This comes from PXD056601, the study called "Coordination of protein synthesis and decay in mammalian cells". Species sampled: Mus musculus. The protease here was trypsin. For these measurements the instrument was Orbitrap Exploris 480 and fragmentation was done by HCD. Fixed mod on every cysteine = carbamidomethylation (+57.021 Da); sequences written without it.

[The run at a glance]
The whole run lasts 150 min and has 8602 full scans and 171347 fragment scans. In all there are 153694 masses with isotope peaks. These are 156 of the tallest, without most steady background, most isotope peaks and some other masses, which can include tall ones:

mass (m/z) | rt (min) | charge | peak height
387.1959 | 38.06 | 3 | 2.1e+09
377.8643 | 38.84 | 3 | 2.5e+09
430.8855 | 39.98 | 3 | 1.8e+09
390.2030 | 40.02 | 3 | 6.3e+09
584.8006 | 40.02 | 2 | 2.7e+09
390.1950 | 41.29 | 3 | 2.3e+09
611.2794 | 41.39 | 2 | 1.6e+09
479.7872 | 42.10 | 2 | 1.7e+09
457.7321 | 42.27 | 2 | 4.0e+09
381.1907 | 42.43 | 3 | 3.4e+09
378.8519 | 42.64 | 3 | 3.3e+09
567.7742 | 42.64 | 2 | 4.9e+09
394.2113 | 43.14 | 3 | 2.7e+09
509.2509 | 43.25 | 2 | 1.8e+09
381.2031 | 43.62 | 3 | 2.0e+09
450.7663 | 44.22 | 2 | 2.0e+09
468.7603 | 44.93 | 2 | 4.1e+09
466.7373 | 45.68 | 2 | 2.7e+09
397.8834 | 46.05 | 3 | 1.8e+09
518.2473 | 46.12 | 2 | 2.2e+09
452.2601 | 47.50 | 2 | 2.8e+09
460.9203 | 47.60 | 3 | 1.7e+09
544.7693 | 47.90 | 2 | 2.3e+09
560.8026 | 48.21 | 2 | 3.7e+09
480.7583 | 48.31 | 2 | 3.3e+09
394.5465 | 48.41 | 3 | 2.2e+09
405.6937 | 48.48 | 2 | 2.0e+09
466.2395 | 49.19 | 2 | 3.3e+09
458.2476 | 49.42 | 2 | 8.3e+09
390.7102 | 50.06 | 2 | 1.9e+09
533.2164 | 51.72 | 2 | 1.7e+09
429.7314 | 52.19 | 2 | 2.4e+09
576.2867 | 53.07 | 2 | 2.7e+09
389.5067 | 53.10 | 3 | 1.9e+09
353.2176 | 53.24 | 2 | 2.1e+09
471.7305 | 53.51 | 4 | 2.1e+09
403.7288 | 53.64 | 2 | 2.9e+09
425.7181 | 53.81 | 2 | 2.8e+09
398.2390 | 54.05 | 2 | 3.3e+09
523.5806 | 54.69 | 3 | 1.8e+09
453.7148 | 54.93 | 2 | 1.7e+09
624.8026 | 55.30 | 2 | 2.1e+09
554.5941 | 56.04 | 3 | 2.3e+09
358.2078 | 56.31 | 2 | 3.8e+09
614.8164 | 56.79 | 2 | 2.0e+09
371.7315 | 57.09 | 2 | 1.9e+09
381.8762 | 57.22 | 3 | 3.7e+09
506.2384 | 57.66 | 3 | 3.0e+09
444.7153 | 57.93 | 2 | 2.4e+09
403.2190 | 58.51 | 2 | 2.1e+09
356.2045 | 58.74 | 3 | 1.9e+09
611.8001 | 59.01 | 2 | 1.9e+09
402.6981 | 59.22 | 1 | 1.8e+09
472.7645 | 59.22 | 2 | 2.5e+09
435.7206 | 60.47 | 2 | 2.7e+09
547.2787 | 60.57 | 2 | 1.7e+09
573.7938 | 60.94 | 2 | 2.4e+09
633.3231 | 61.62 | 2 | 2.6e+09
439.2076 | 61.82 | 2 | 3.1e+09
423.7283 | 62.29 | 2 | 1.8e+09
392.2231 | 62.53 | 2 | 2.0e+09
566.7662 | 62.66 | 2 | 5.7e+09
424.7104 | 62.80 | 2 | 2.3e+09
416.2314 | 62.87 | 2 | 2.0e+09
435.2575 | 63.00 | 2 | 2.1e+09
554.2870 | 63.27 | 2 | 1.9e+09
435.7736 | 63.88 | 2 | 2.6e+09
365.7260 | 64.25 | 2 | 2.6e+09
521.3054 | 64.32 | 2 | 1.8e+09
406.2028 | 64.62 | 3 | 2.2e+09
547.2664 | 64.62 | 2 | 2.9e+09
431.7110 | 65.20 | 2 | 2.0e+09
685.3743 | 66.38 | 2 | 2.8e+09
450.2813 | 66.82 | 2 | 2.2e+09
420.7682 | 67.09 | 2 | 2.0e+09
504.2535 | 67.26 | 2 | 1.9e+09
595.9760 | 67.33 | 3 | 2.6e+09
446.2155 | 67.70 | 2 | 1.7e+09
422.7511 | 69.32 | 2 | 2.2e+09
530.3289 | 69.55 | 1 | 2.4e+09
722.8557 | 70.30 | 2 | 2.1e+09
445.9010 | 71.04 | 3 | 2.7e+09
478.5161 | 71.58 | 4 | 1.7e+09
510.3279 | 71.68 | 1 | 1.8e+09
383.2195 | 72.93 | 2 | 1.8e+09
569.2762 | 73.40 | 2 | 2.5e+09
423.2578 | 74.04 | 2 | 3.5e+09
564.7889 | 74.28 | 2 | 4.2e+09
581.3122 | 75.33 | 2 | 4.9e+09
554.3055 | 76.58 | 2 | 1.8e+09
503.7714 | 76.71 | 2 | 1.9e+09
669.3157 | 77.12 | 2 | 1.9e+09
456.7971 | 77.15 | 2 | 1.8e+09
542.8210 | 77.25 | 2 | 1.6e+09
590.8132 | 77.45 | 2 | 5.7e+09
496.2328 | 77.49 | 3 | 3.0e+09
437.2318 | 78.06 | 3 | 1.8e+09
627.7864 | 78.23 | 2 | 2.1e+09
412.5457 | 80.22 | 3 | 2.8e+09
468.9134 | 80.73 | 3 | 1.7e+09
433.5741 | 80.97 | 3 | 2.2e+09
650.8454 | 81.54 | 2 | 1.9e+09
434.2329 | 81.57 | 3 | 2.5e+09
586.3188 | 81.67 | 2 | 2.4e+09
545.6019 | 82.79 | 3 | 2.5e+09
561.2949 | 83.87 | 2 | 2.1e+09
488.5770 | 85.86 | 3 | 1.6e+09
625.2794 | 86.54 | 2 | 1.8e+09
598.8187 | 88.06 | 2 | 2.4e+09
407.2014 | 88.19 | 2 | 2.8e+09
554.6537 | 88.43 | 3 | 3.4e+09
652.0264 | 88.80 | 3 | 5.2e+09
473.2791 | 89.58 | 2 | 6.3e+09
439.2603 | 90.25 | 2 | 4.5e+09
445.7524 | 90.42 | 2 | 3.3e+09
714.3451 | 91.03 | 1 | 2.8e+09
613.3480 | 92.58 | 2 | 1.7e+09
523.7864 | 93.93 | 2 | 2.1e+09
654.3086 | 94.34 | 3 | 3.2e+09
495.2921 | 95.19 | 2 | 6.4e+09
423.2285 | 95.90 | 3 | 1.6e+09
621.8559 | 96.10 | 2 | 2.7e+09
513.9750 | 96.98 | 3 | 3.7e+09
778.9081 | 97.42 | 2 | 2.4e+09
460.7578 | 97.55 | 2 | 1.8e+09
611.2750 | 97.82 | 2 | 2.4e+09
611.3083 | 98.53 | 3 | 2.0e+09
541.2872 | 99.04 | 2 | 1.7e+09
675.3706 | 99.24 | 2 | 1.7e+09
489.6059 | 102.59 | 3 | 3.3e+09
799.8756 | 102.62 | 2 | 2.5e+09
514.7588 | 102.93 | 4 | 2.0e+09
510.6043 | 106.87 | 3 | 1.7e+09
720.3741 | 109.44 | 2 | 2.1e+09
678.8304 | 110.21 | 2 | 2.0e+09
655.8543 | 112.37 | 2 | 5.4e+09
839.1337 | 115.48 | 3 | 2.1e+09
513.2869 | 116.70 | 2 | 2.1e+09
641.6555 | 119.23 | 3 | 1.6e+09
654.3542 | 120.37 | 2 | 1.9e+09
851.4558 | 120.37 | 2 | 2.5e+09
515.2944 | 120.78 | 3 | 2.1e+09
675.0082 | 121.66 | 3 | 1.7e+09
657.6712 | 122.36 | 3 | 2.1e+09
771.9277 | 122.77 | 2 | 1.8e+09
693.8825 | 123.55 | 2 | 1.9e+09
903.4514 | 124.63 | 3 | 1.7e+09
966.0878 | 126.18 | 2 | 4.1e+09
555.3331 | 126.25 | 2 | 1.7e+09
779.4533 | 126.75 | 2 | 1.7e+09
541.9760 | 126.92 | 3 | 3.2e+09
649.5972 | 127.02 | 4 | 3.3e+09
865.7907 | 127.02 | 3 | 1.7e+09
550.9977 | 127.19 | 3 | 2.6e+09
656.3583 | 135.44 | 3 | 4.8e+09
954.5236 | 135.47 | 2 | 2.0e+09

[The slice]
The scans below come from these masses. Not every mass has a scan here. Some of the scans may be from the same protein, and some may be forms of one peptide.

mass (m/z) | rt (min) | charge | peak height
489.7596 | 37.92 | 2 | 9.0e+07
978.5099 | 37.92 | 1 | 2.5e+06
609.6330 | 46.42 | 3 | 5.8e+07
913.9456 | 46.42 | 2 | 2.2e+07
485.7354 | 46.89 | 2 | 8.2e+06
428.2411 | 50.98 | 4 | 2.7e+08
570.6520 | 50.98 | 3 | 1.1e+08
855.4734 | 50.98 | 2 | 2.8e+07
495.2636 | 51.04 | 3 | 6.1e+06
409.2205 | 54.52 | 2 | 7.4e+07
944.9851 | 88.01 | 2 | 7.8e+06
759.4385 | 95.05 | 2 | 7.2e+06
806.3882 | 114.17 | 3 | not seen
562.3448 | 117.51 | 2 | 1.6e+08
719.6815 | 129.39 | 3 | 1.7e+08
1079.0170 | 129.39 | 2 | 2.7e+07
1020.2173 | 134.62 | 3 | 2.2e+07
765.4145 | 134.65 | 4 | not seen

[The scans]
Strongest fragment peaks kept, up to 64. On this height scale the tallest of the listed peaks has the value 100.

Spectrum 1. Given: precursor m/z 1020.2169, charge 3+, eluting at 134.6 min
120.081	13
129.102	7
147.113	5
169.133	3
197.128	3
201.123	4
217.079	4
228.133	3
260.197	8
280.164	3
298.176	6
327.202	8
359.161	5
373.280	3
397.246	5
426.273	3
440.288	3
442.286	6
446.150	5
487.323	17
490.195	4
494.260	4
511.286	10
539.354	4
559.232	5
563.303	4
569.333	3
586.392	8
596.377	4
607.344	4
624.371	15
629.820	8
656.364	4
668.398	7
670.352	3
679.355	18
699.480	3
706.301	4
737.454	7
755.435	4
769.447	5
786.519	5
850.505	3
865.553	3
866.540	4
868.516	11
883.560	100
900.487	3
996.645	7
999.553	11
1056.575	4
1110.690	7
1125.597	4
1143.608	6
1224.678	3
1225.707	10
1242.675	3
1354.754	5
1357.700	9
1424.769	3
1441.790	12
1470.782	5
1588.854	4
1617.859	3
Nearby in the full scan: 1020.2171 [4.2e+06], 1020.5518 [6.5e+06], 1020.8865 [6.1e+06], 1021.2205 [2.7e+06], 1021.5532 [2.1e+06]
Candidates:
  VPTKLESLMGSVDLFSEDNIPSLVNILK (0.99)
Protein: Myb-binding protein 1A (Mybbp1a, Q7TPV4)
Fragment assignments: 120.08 [imm(F)], 129.10 [y1-H2O], 147.11 [y1], 169.13 [a2], 197.13 [b2], 201.12 [int SL], 217.08 [int ES], 228.13 [int NI], 260.20 [y2], 280.16 [b3-H2O], 298.18 [b3], 327.20 [int PTK], 373.28 [y3], 397.25 [int PSLV], 426.27 [b4], 440.29 [int PTKL], 442.29 [y8^2], 446.15 [int SEDN], 487.32 [y4], 511.29 [int PSLVN], 539.35 [b5], 563.30 [b11-H2O^2], 586.39 [y5], 624.37 [int PSLVNI], 656.36 [int PTKLES], 668.40 [b6], 670.35 [b13-H2O^2], 679.36 [b13^2], 699.48 [y6], 755.44 [b7], 850.51 [b8-H2O], 865.55 [y8-H2O], 866.54 [y8-NH3], 868.52 [b8], 883.56 [y8], 996.65 [y9], 999.55 [b9], 1056.58 [b10], 1110.69 [y10], 1125.60 [b11-H2O], 1143.61 [b11], 1225.71 [y11], 1242.68 [b12], 1354.75 [y12], 1357.70 [b13], 1424.77 [y13-NH3], 1441.79 [y13], 1470.78 [b14], 1588.85 [y14], 1617.86 [b15]

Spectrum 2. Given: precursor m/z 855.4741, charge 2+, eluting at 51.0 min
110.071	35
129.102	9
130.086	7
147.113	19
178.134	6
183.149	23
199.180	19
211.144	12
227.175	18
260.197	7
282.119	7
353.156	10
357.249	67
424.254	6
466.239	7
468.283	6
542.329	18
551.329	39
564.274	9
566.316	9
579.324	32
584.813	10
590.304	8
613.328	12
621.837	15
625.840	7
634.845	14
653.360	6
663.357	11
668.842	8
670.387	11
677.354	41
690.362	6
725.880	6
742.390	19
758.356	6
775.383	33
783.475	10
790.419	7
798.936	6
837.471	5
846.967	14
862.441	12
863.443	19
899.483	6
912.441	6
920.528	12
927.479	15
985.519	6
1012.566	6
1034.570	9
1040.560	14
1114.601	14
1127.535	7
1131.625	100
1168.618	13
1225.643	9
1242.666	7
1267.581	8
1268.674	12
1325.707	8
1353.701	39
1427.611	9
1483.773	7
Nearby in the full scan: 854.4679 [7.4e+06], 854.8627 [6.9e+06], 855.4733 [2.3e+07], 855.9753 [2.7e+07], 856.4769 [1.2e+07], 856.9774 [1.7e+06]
Candidates:
  ILSQHPNHLQGQPIK (0.99)
Protein: Myb-binding protein 1A (Mybbp1a, Q7TPV4)
Fragment assignments: 110.07 [imm(H)], 129.10 [y1-H2O], 130.09 [y1-NH3], 147.11 [y1], 183.15 [int PI-CO], 199.18 [a2], 211.14 [int PI], 227.18 [b2], 260.20 [y2], 353.16 [int SQH], 357.25 [y3], 424.25 [b4-H2O], 466.24 [int LSQH], 468.28 [y4-NH3], 542.33 [y5], 551.33 [a5], 566.32 [y10^2], 579.32 [b5], 584.81 [b10^2], 590.30 [int PNHLQ], 613.33 [b11^2], 634.85 [y11^2], 653.36 [y6-NH3], 668.84 [b12-NH3^2], 670.39 [y6], 677.35 [b12^2], 690.36 [y12-NH3^2], 725.88 [b13^2], 742.39 [y13^2], 783.48 [y7], 790.42 [b7], 798.94 [y14^2], 846.97 [precursor-NH3^2], 899.48 [a8], 920.53 [y8], 927.48 [b8], 1012.57 [a9], 1034.57 [y9], 1040.56 [b9], 1114.60 [y10-NH3], 1131.63 [y10], 1168.62 [b10], 1225.64 [b11], 1268.67 [y11], 1325.71 [a12], 1353.70 [b12], 1483.77 [y13]

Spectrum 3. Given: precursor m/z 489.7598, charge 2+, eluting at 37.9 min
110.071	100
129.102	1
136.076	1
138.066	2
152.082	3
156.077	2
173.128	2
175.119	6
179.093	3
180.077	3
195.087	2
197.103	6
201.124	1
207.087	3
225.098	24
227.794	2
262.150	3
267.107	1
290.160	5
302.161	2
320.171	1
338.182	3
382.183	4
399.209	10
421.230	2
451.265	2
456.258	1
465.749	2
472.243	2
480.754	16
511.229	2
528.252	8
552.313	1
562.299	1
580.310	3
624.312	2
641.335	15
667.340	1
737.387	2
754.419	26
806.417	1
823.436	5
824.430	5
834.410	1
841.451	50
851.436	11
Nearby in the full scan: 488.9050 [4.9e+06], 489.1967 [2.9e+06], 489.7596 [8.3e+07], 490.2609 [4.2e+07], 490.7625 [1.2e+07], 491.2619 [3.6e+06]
Candidates:
  HSLLEHSR (0.99)
Protein: Myb-binding protein 1A (Mybbp1a, Q7TPV4)
Fragment assignments: 110.07 [imm(H)], 173.13 [int SL-CO], 175.12 [y1], 197.10 [a2], 201.12 [int SL], 207.09 [b2-H2O], 225.10 [b2], 262.15 [y2], 267.11 [int EH], 320.17 [b3-H2O], 338.18 [b3], 382.18 [y3-NH3], 399.21 [y3], 421.23 [y7^2], 451.27 [b4], 480.75 [precursor-H2O^2], 511.23 [y4-NH3], 528.25 [y4], 552.31 [a5], 562.30 [b5-H2O], 580.31 [b5], 624.31 [y5-NH3], 641.34 [y5], 737.39 [y6-NH3], 754.42 [y6], 823.44 [y7-H2O], 824.43 [y7-NH3], 841.45 [y7]

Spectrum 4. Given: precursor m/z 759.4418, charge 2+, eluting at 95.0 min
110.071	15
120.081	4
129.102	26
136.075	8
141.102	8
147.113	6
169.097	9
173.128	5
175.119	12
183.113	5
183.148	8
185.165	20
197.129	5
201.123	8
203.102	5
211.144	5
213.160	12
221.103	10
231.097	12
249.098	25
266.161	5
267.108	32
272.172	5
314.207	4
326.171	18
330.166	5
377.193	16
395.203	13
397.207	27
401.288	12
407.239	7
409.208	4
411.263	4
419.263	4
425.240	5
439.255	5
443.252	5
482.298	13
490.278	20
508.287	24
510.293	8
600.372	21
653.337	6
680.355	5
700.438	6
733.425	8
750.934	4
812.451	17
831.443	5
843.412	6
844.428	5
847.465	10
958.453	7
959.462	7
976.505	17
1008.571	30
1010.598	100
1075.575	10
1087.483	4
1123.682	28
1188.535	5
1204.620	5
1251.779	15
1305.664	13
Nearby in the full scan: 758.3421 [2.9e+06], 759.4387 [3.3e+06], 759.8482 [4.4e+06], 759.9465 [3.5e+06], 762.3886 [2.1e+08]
Candidates:
  EHKLPNVALDLLR (0.99)
Protein: Myb-binding protein 1A (Mybbp1a, Q7TPV4)
Fragment assignments: 110.07 [imm(H)], 175.12 [y1], 183.15 [int LP-CO], 211.14 [int LP], 249.10 [b2-H2O], 266.16 [int HK], 267.11 [b2], 377.19 [b3-H2O], 395.20 [b3], 401.29 [y3], 490.28 [b4-H2O], 508.29 [b4], 700.44 [y6], 750.93 [precursor-NH3^2], 1010.60 [y9], 1123.68 [y10], 1251.78 [y11]

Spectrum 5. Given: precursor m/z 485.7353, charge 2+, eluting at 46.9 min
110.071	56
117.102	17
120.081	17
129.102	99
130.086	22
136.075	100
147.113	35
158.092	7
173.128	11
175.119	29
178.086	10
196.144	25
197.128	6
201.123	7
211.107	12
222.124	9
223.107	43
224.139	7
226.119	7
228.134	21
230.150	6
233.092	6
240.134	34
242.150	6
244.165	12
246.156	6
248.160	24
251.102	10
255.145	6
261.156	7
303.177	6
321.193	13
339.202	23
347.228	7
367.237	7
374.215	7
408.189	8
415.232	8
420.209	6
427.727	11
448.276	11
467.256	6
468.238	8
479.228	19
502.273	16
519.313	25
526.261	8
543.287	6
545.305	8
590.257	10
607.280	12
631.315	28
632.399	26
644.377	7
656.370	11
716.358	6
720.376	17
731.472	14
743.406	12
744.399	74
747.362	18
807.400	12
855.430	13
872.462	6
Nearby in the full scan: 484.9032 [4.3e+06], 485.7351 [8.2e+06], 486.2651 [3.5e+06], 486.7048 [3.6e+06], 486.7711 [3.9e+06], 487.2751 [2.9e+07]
Candidates:
  YSLQAM(+15.99)NK (0.99)
Protein: Myb-binding protein 1A (Mybbp1a, Q7TPV4)
Fragment assignments: 129.10 [y1-H2O], 130.09 [y1-NH3], 136.08 [imm(Y)], 147.11 [y1], 223.11 [a2], 233.09 [b2-H2O], 251.10 [b2], 261.16 [y2], 408.19 [y3], 415.23 [y4-CH4SO], 479.23 [y4], 543.29 [y5-CH4SO], 590.26 [y5-NH3], 607.28 [y5], 656.37 [y6-CH4SO], 720.38 [y6], 743.41 [y7-CH4SO], 807.40 [y7]
Probable co-eluting peptide: VQLEQAGAR (2+), giving 175.12 [y1], 228.13 [b2], 246.16 [y2], 303.18 [y3], 374.22 [y4], 502.27 [y5], 631.32 [y6], 744.40 [y7], 872.46 [y8]

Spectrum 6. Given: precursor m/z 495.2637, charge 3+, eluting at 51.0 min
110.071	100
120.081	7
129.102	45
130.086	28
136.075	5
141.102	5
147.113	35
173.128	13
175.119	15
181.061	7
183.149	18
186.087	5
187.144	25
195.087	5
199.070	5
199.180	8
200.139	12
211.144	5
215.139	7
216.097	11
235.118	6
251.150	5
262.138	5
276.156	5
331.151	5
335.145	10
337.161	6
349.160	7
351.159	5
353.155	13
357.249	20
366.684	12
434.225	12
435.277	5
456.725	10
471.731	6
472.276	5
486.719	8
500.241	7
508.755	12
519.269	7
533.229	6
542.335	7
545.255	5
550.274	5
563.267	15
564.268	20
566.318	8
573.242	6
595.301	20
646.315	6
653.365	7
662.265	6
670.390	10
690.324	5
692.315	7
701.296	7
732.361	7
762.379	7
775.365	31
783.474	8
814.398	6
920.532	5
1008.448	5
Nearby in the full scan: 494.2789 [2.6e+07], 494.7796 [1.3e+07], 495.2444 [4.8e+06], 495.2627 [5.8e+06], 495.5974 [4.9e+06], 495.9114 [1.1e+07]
Compared with scan 2, the neutral mass is about 226.16 Da lighter. Shared peaks include scan 2's y1, y3, y5, y6, y7, y8 and y10^2. Moved by the same mass, divided by the ion's charge: scan 2's b5 to 353.16 (b3 here), b9 to 814.40 (b7 here), b10^2 to 471.73 (b8^2 here), b11^2 to 500.24 (b9^2 here), b12^2 to 564.27 (b10^2 here).
Candidates:
  SQHPNHLQGQPIK (0.99)
Protein: Myb-binding protein 1A (Mybbp1a, Q7TPV4)
Fragment assignments: 110.07 [imm(H)], 129.10 [y1-H2O], 130.09 [y1-NH3], 147.11 [y1], 183.15 [int PI-CO], 186.09 [int QG], 199.07 [b2-NH3], 211.14 [int PI], 216.10 [b2], 235.12 [int HP], 251.15 [int HL], 335.15 [b3-H2O], 349.16 [int HPN], 351.16 [b6^2], 353.16 [b3], 357.25 [y3], 471.73 [b8^2], 500.24 [b9^2], 542.34 [y5], 564.27 [b10^2], 566.32 [y10^2], 653.37 [y6-NH3], 670.39 [y6], 783.47 [y7], 814.40 [b7], 920.53 [y8]

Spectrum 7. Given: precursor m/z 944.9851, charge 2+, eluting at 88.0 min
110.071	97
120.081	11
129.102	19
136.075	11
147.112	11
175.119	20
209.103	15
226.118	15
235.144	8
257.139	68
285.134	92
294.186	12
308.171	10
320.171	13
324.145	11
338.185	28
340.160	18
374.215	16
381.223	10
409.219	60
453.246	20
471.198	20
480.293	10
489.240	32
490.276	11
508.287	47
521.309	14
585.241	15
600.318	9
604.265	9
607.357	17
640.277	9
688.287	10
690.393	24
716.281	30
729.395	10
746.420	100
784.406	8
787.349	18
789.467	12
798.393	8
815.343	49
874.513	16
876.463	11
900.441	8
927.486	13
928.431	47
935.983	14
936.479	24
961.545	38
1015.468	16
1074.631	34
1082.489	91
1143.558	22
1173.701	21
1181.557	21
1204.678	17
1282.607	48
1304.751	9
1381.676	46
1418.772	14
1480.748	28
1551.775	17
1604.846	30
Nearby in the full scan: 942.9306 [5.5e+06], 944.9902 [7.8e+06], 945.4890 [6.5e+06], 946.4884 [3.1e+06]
Candidates:
  HFGENMVISKPQNLFK (0.99)
Protein: Myb-binding protein 1A (Mybbp1a, Q7TPV4)
Fragment assignments: 110.07 [imm(H)], 120.08 [imm(F)], 129.10 [y1-H2O], 147.11 [y1], 226.12 [int PQ], 257.14 [a2], 285.13 [b2], 324.15 [b3-H2O], 340.16 [int PQN], 453.25 [int PQNL], 471.20 [b4], 521.31 [y4], 585.24 [b5], 600.32 [int PQNLF], 688.29 [a6], 716.28 [b6], 729.40 [y6-NH3], 746.42 [y6], 787.35 [a7], 798.39 [b14^2], 815.34 [b7], 874.51 [y7], 876.46 [y15^2], 900.44 [a8], 928.43 [b8], 935.98 [precursor-H2O^2], 936.48 [precursor-NH3^2], 961.55 [y8], 1015.47 [b9], 1074.63 [y9], 1143.56 [b10], 1173.70 [y10], 1304.75 [y11], 1418.77 [y12], 1604.85 [y14]

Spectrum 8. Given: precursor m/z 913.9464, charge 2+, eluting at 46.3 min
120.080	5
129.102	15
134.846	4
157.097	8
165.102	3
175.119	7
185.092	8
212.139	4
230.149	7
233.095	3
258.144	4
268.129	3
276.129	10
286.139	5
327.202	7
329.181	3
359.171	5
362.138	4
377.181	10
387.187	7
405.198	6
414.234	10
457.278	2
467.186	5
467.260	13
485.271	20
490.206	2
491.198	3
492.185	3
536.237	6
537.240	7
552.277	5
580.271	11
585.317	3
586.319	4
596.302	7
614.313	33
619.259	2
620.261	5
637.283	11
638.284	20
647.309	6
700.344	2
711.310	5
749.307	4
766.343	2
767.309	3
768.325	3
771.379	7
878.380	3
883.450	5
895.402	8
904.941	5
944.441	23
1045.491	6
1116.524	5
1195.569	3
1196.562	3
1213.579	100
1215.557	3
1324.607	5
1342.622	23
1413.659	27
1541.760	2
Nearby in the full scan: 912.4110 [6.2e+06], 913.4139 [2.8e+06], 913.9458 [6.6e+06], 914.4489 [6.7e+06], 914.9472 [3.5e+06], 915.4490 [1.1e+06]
Candidates:
  SPTKAEPATPAEAAQSDR (0.99)
Protein: Myb-binding protein 1A (Mybbp1a, Q7TPV4)
Fragment assignments: 157.10 [a2], 175.12 [y1], 185.09 [b2], 212.14 [int TK-H2O], 230.15 [int TK], 258.14 [a3], 268.13 [b3-H2O], 286.14 [b3], 327.20 [int PTK], 329.18 [int KAE], 359.17 [y3-H2O], 377.18 [y3], 414.23 [b4], 457.28 [a5], 467.26 [b5-H2O], 485.27 [b5], 586.32 [a6], 596.30 [b6-H2O], 614.31 [b6], 647.31 [y6], 771.38 [y15^2], 883.45 [b9], 904.94 [precursor-H2O^2], 944.44 [y9], 1045.49 [y10], 1116.52 [y11], 1195.57 [y12-H2O], 1196.56 [y12-NH3], 1213.58 [y12], 1324.61 [y13-H2O], 1342.62 [y13], 1413.66 [y14], 1541.76 [y15]

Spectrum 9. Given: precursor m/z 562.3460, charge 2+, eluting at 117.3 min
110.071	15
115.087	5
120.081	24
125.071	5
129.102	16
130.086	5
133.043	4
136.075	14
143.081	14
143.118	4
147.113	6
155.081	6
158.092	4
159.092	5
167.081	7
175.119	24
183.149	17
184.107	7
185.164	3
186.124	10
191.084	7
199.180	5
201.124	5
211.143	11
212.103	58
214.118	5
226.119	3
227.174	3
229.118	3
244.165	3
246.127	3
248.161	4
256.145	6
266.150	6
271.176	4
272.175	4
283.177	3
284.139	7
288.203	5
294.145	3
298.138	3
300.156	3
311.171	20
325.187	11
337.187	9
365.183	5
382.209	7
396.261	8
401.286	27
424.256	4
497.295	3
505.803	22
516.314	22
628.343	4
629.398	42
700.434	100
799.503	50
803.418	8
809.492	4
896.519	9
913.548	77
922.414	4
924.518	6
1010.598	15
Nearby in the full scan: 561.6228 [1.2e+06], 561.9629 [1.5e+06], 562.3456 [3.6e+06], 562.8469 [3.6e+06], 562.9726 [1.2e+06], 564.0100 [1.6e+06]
Against scan 4, the neutral mass is about 394.19 Da lighter. The peaks in common include that scan's y1, y3, y6 and y9.
Candidates:
  LPNVALDLLR (0.99)
Protein: Myb-binding protein 1A (Mybbp1a, Q7TPV4)
Fragment assignments: 158.09 [y1-NH3], 175.12 [y1], 183.15 [a2], 184.11 [int PN-CO], 186.12 [int NV-CO], 199.18 [int LL-CO], 201.12 [int LD-CO], 211.14 [b2], 212.10 [int PN], 214.12 [int NV], 227.17 [int LL], 229.12 [int LD], 271.18 [y2-NH3], 288.20 [y2], 300.16 [int ALD], 311.17 [int PNV], 325.19 [b3], 382.21 [int PNVA], 396.26 [a4], 401.29 [y3], 424.26 [b4], 497.30 [y9-NH3^2], 505.80 [y9^2], 516.31 [y4], 629.40 [y5], 700.43 [y6], 799.50 [y7], 896.52 [y8-NH3], 913.55 [y8], 1010.60 [y9]

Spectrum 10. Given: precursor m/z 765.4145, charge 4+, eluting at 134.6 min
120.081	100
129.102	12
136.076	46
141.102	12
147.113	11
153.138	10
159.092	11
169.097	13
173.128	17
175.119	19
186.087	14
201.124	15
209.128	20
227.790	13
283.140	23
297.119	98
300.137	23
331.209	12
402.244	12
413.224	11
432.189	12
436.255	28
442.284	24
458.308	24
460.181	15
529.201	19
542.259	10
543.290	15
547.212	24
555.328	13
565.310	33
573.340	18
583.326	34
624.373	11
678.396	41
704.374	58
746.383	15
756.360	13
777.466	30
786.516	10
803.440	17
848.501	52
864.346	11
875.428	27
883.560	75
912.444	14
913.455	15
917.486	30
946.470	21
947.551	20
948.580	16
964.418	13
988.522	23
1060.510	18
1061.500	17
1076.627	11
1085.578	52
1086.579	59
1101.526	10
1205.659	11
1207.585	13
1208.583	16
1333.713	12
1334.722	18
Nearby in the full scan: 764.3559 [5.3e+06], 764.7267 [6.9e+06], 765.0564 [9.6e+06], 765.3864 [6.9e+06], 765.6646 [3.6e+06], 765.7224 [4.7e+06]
Same neutral mass as scan 1, at another charge and at about the same time. The peaks in common include scan 1's y1, y8 and y8^2.
Candidates:
  VPTKLESLMGSVDLFSEDNIPSLVNILK (0.60)
Protein: Myb-binding protein 1A (Mybbp1a, Q7TPV4), if the peptide is right
Fragment assignments: 120.08 [imm(F)], 129.10 [y1-H2O], 147.11 [y1], 442.28 [y8^2], 883.56 [y8]

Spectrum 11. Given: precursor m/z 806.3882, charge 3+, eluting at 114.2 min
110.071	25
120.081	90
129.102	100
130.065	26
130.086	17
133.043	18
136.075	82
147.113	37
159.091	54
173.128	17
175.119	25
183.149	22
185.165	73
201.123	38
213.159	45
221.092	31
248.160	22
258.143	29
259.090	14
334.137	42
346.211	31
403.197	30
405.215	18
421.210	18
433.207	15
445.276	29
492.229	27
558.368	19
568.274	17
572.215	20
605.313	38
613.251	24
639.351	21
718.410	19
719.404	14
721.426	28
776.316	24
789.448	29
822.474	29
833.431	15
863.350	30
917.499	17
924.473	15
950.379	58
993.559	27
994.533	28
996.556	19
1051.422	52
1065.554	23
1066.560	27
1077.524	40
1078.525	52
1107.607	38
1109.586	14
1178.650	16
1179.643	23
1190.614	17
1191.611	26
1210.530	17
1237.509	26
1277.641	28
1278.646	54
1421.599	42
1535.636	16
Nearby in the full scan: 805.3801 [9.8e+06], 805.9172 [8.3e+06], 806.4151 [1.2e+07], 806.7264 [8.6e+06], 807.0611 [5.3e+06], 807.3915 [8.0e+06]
Candidates:
  VLEEGLLKNPSWTSSYMCFR (0.99)
Protein: Myb-binding protein 1A (Mybbp1a, Q7TPV4)
Fragment assignments: 120.08 [imm(F)], 133.04 [imm(C(cam))], 136.08 [imm(Y)], 159.09 [imm(W)], 175.12 [y1], 185.17 [a2], 213.16 [b2], 613.25 [y4], 776.32 [y5], 863.35 [y6], 950.38 [y7], 996.56 [b9], 1051.42 [y8], 1237.51 [y9], 1421.60 [y11], 1535.64 [y12]
Probable co-eluting peptide: YGISLCQAILDETK (2+), giving 147.11 [y1], 221.09 [b2], 248.16 [y2], 421.21 [b4], 492.23 [y4], 605.31 [y5], 1077.52 [y9], 1277.64 [y11]

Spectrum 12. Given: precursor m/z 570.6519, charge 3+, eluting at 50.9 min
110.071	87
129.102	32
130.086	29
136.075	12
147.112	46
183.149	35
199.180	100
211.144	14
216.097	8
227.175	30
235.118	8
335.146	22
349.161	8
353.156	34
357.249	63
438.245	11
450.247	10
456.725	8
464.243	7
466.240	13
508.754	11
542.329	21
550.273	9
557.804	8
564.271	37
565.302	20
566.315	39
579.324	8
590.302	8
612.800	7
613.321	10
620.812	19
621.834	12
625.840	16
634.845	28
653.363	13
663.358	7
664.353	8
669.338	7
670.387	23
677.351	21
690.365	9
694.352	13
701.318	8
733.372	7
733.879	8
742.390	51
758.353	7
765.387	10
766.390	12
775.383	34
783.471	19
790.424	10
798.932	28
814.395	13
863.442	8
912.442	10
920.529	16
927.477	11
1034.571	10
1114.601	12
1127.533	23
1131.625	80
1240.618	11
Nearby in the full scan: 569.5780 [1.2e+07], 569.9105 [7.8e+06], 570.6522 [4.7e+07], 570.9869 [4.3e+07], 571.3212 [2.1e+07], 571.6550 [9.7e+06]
Same neutral mass as scan 2, in a different charge state and at about the same time. Recurring here: scan 2's y7, y8, y9, y10, y10^2, y11^2, y13^2 and y14^2.
Candidates:
  ILSQHPNHLQGQPIK (0.99)
Protein: Myb-binding protein 1A (Mybbp1a, Q7TPV4)
Fragment assignments: 110.07 [imm(H)], 129.10 [y1-H2O], 130.09 [y1-NH3], 147.11 [y1], 183.15 [int PI-CO], 199.18 [a2], 211.14 [int PI], 216.10 [int SQ], 227.18 [b2], 235.12 [int HP], 335.15 [int SQH-H2O], 349.16 [int HPN], 353.16 [int SQH], 357.25 [y3], 464.24 [b8^2], 466.24 [int LSQH], 542.33 [y5], 557.80 [y10-NH3^2], 566.32 [y10^2], 579.32 [b5], 590.30 [int PNHLQ], 613.32 [b11^2], 634.85 [y11^2], 653.36 [y6-NH3], 670.39 [y6], 677.35 [b12^2], 690.37 [y12-NH3^2], 733.88 [y13-NH3^2], 742.39 [y13^2], 783.47 [y7], 790.42 [b7], 798.93 [y14^2], 920.53 [y8], 927.48 [b8], 1034.57 [y9], 1114.60 [y10-NH3], 1131.63 [y10]

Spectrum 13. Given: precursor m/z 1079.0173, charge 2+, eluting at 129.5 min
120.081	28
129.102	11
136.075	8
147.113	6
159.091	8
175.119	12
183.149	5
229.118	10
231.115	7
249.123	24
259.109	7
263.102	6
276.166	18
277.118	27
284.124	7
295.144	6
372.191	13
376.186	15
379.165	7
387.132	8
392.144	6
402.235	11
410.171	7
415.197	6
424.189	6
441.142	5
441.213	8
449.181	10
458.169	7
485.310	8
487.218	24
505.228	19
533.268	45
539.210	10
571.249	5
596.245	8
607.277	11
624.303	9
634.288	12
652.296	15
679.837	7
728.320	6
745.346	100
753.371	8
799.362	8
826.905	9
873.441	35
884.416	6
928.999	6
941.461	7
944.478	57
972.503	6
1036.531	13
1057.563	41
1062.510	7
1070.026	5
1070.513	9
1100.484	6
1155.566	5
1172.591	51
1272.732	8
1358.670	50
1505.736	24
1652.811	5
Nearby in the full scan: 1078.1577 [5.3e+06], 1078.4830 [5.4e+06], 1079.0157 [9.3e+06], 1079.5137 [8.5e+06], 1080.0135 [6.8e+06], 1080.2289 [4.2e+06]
Candidates:
  EFLDFFWDIAKPDQETR (0.99)
Protein: Myb-binding protein 1A (Mybbp1a, Q7TPV4)
Fragment assignments: 120.08 [imm(F)], 159.09 [imm(W)], 175.12 [y1], 229.12 [int LD], 249.12 [a2], 259.11 [b2-H2O], 263.10 [int DF], 276.17 [y2], 277.12 [b2], 295.14 [int FF], 372.19 [b3-H2O], 376.19 [int FLD], 410.17 [int DFF], 415.20 [int WDI], 449.18 [int FWD], 487.22 [b4-H2O], 505.23 [b4], 533.27 [y4], 596.25 [int DFFW], 624.30 [a5], 634.29 [b5-H2O], 652.30 [b5], 679.84 [y11^2], 728.32 [y6-NH3], 745.35 [y6], 753.37 [y12^2], 799.36 [b6], 826.91 [y13^2], 873.44 [y7], 884.42 [y14^2], 944.48 [y8], 1057.56 [y9], 1070.51 [precursor-NH3^2], 1155.57 [y10-NH3], 1172.59 [y10], 1358.67 [y11], 1505.74 [y12], 1652.81 [y13]

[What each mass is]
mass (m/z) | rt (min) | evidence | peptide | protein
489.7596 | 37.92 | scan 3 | HSLLEHSR | Mybbp1a
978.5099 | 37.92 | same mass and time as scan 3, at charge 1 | HSLLEHSR | Mybbp1a
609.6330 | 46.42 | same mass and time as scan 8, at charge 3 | SPTKAEPATPAEAAQSDR | Mybbp1a
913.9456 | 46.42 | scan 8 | SPTKAEPATPAEAAQSDR | Mybbp1a
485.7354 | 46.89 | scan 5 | YSLQAM(+15.99)NK | Mybbp1a
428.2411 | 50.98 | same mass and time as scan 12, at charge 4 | ILSQHPNHLQGQPIK | Mybbp1a
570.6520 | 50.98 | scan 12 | ILSQHPNHLQGQPIK | Mybbp1a
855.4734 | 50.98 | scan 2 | ILSQHPNHLQGQPIK | Mybbp1a
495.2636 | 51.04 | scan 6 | SQHPNHLQGQPIK | Mybbp1a
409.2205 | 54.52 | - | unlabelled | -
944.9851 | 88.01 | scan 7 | HFGENMVISKPQNLFK | Mybbp1a
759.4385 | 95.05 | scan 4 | EHKLPNVALDLLR | Mybbp1a
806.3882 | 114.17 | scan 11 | VLEEGLLKNPSWTSSYMCFR | Mybbp1a
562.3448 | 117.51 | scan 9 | LPNVALDLLR | Mybbp1a
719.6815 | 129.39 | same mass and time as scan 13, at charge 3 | EFLDFFWDIAKPDQETR | Mybbp1a
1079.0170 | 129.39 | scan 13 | EFLDFFWDIAKPDQETR | Mybbp1a
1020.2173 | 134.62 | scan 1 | VPTKLESLMGSVDLFSEDNIPSLVNILK | Mybbp1a
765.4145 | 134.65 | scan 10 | VPTKLESLMGSVDLFSEDNIPSLVNILK (uncertain) | Mybbp1a, if the peptide is right

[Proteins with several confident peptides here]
- Scans 1, 2, 3, 4, 5, 6, 7, 8, 9, 11, 12 and 13: 11 peptides of Myb-binding protein 1A (Mybbp1a, Q7TPV4). These scans cover residues 6-48, 117-124, 163-177, 223-250, 259-271, 286-305 and 330-345 of its 1344 residues. Scan 10 may belong here too.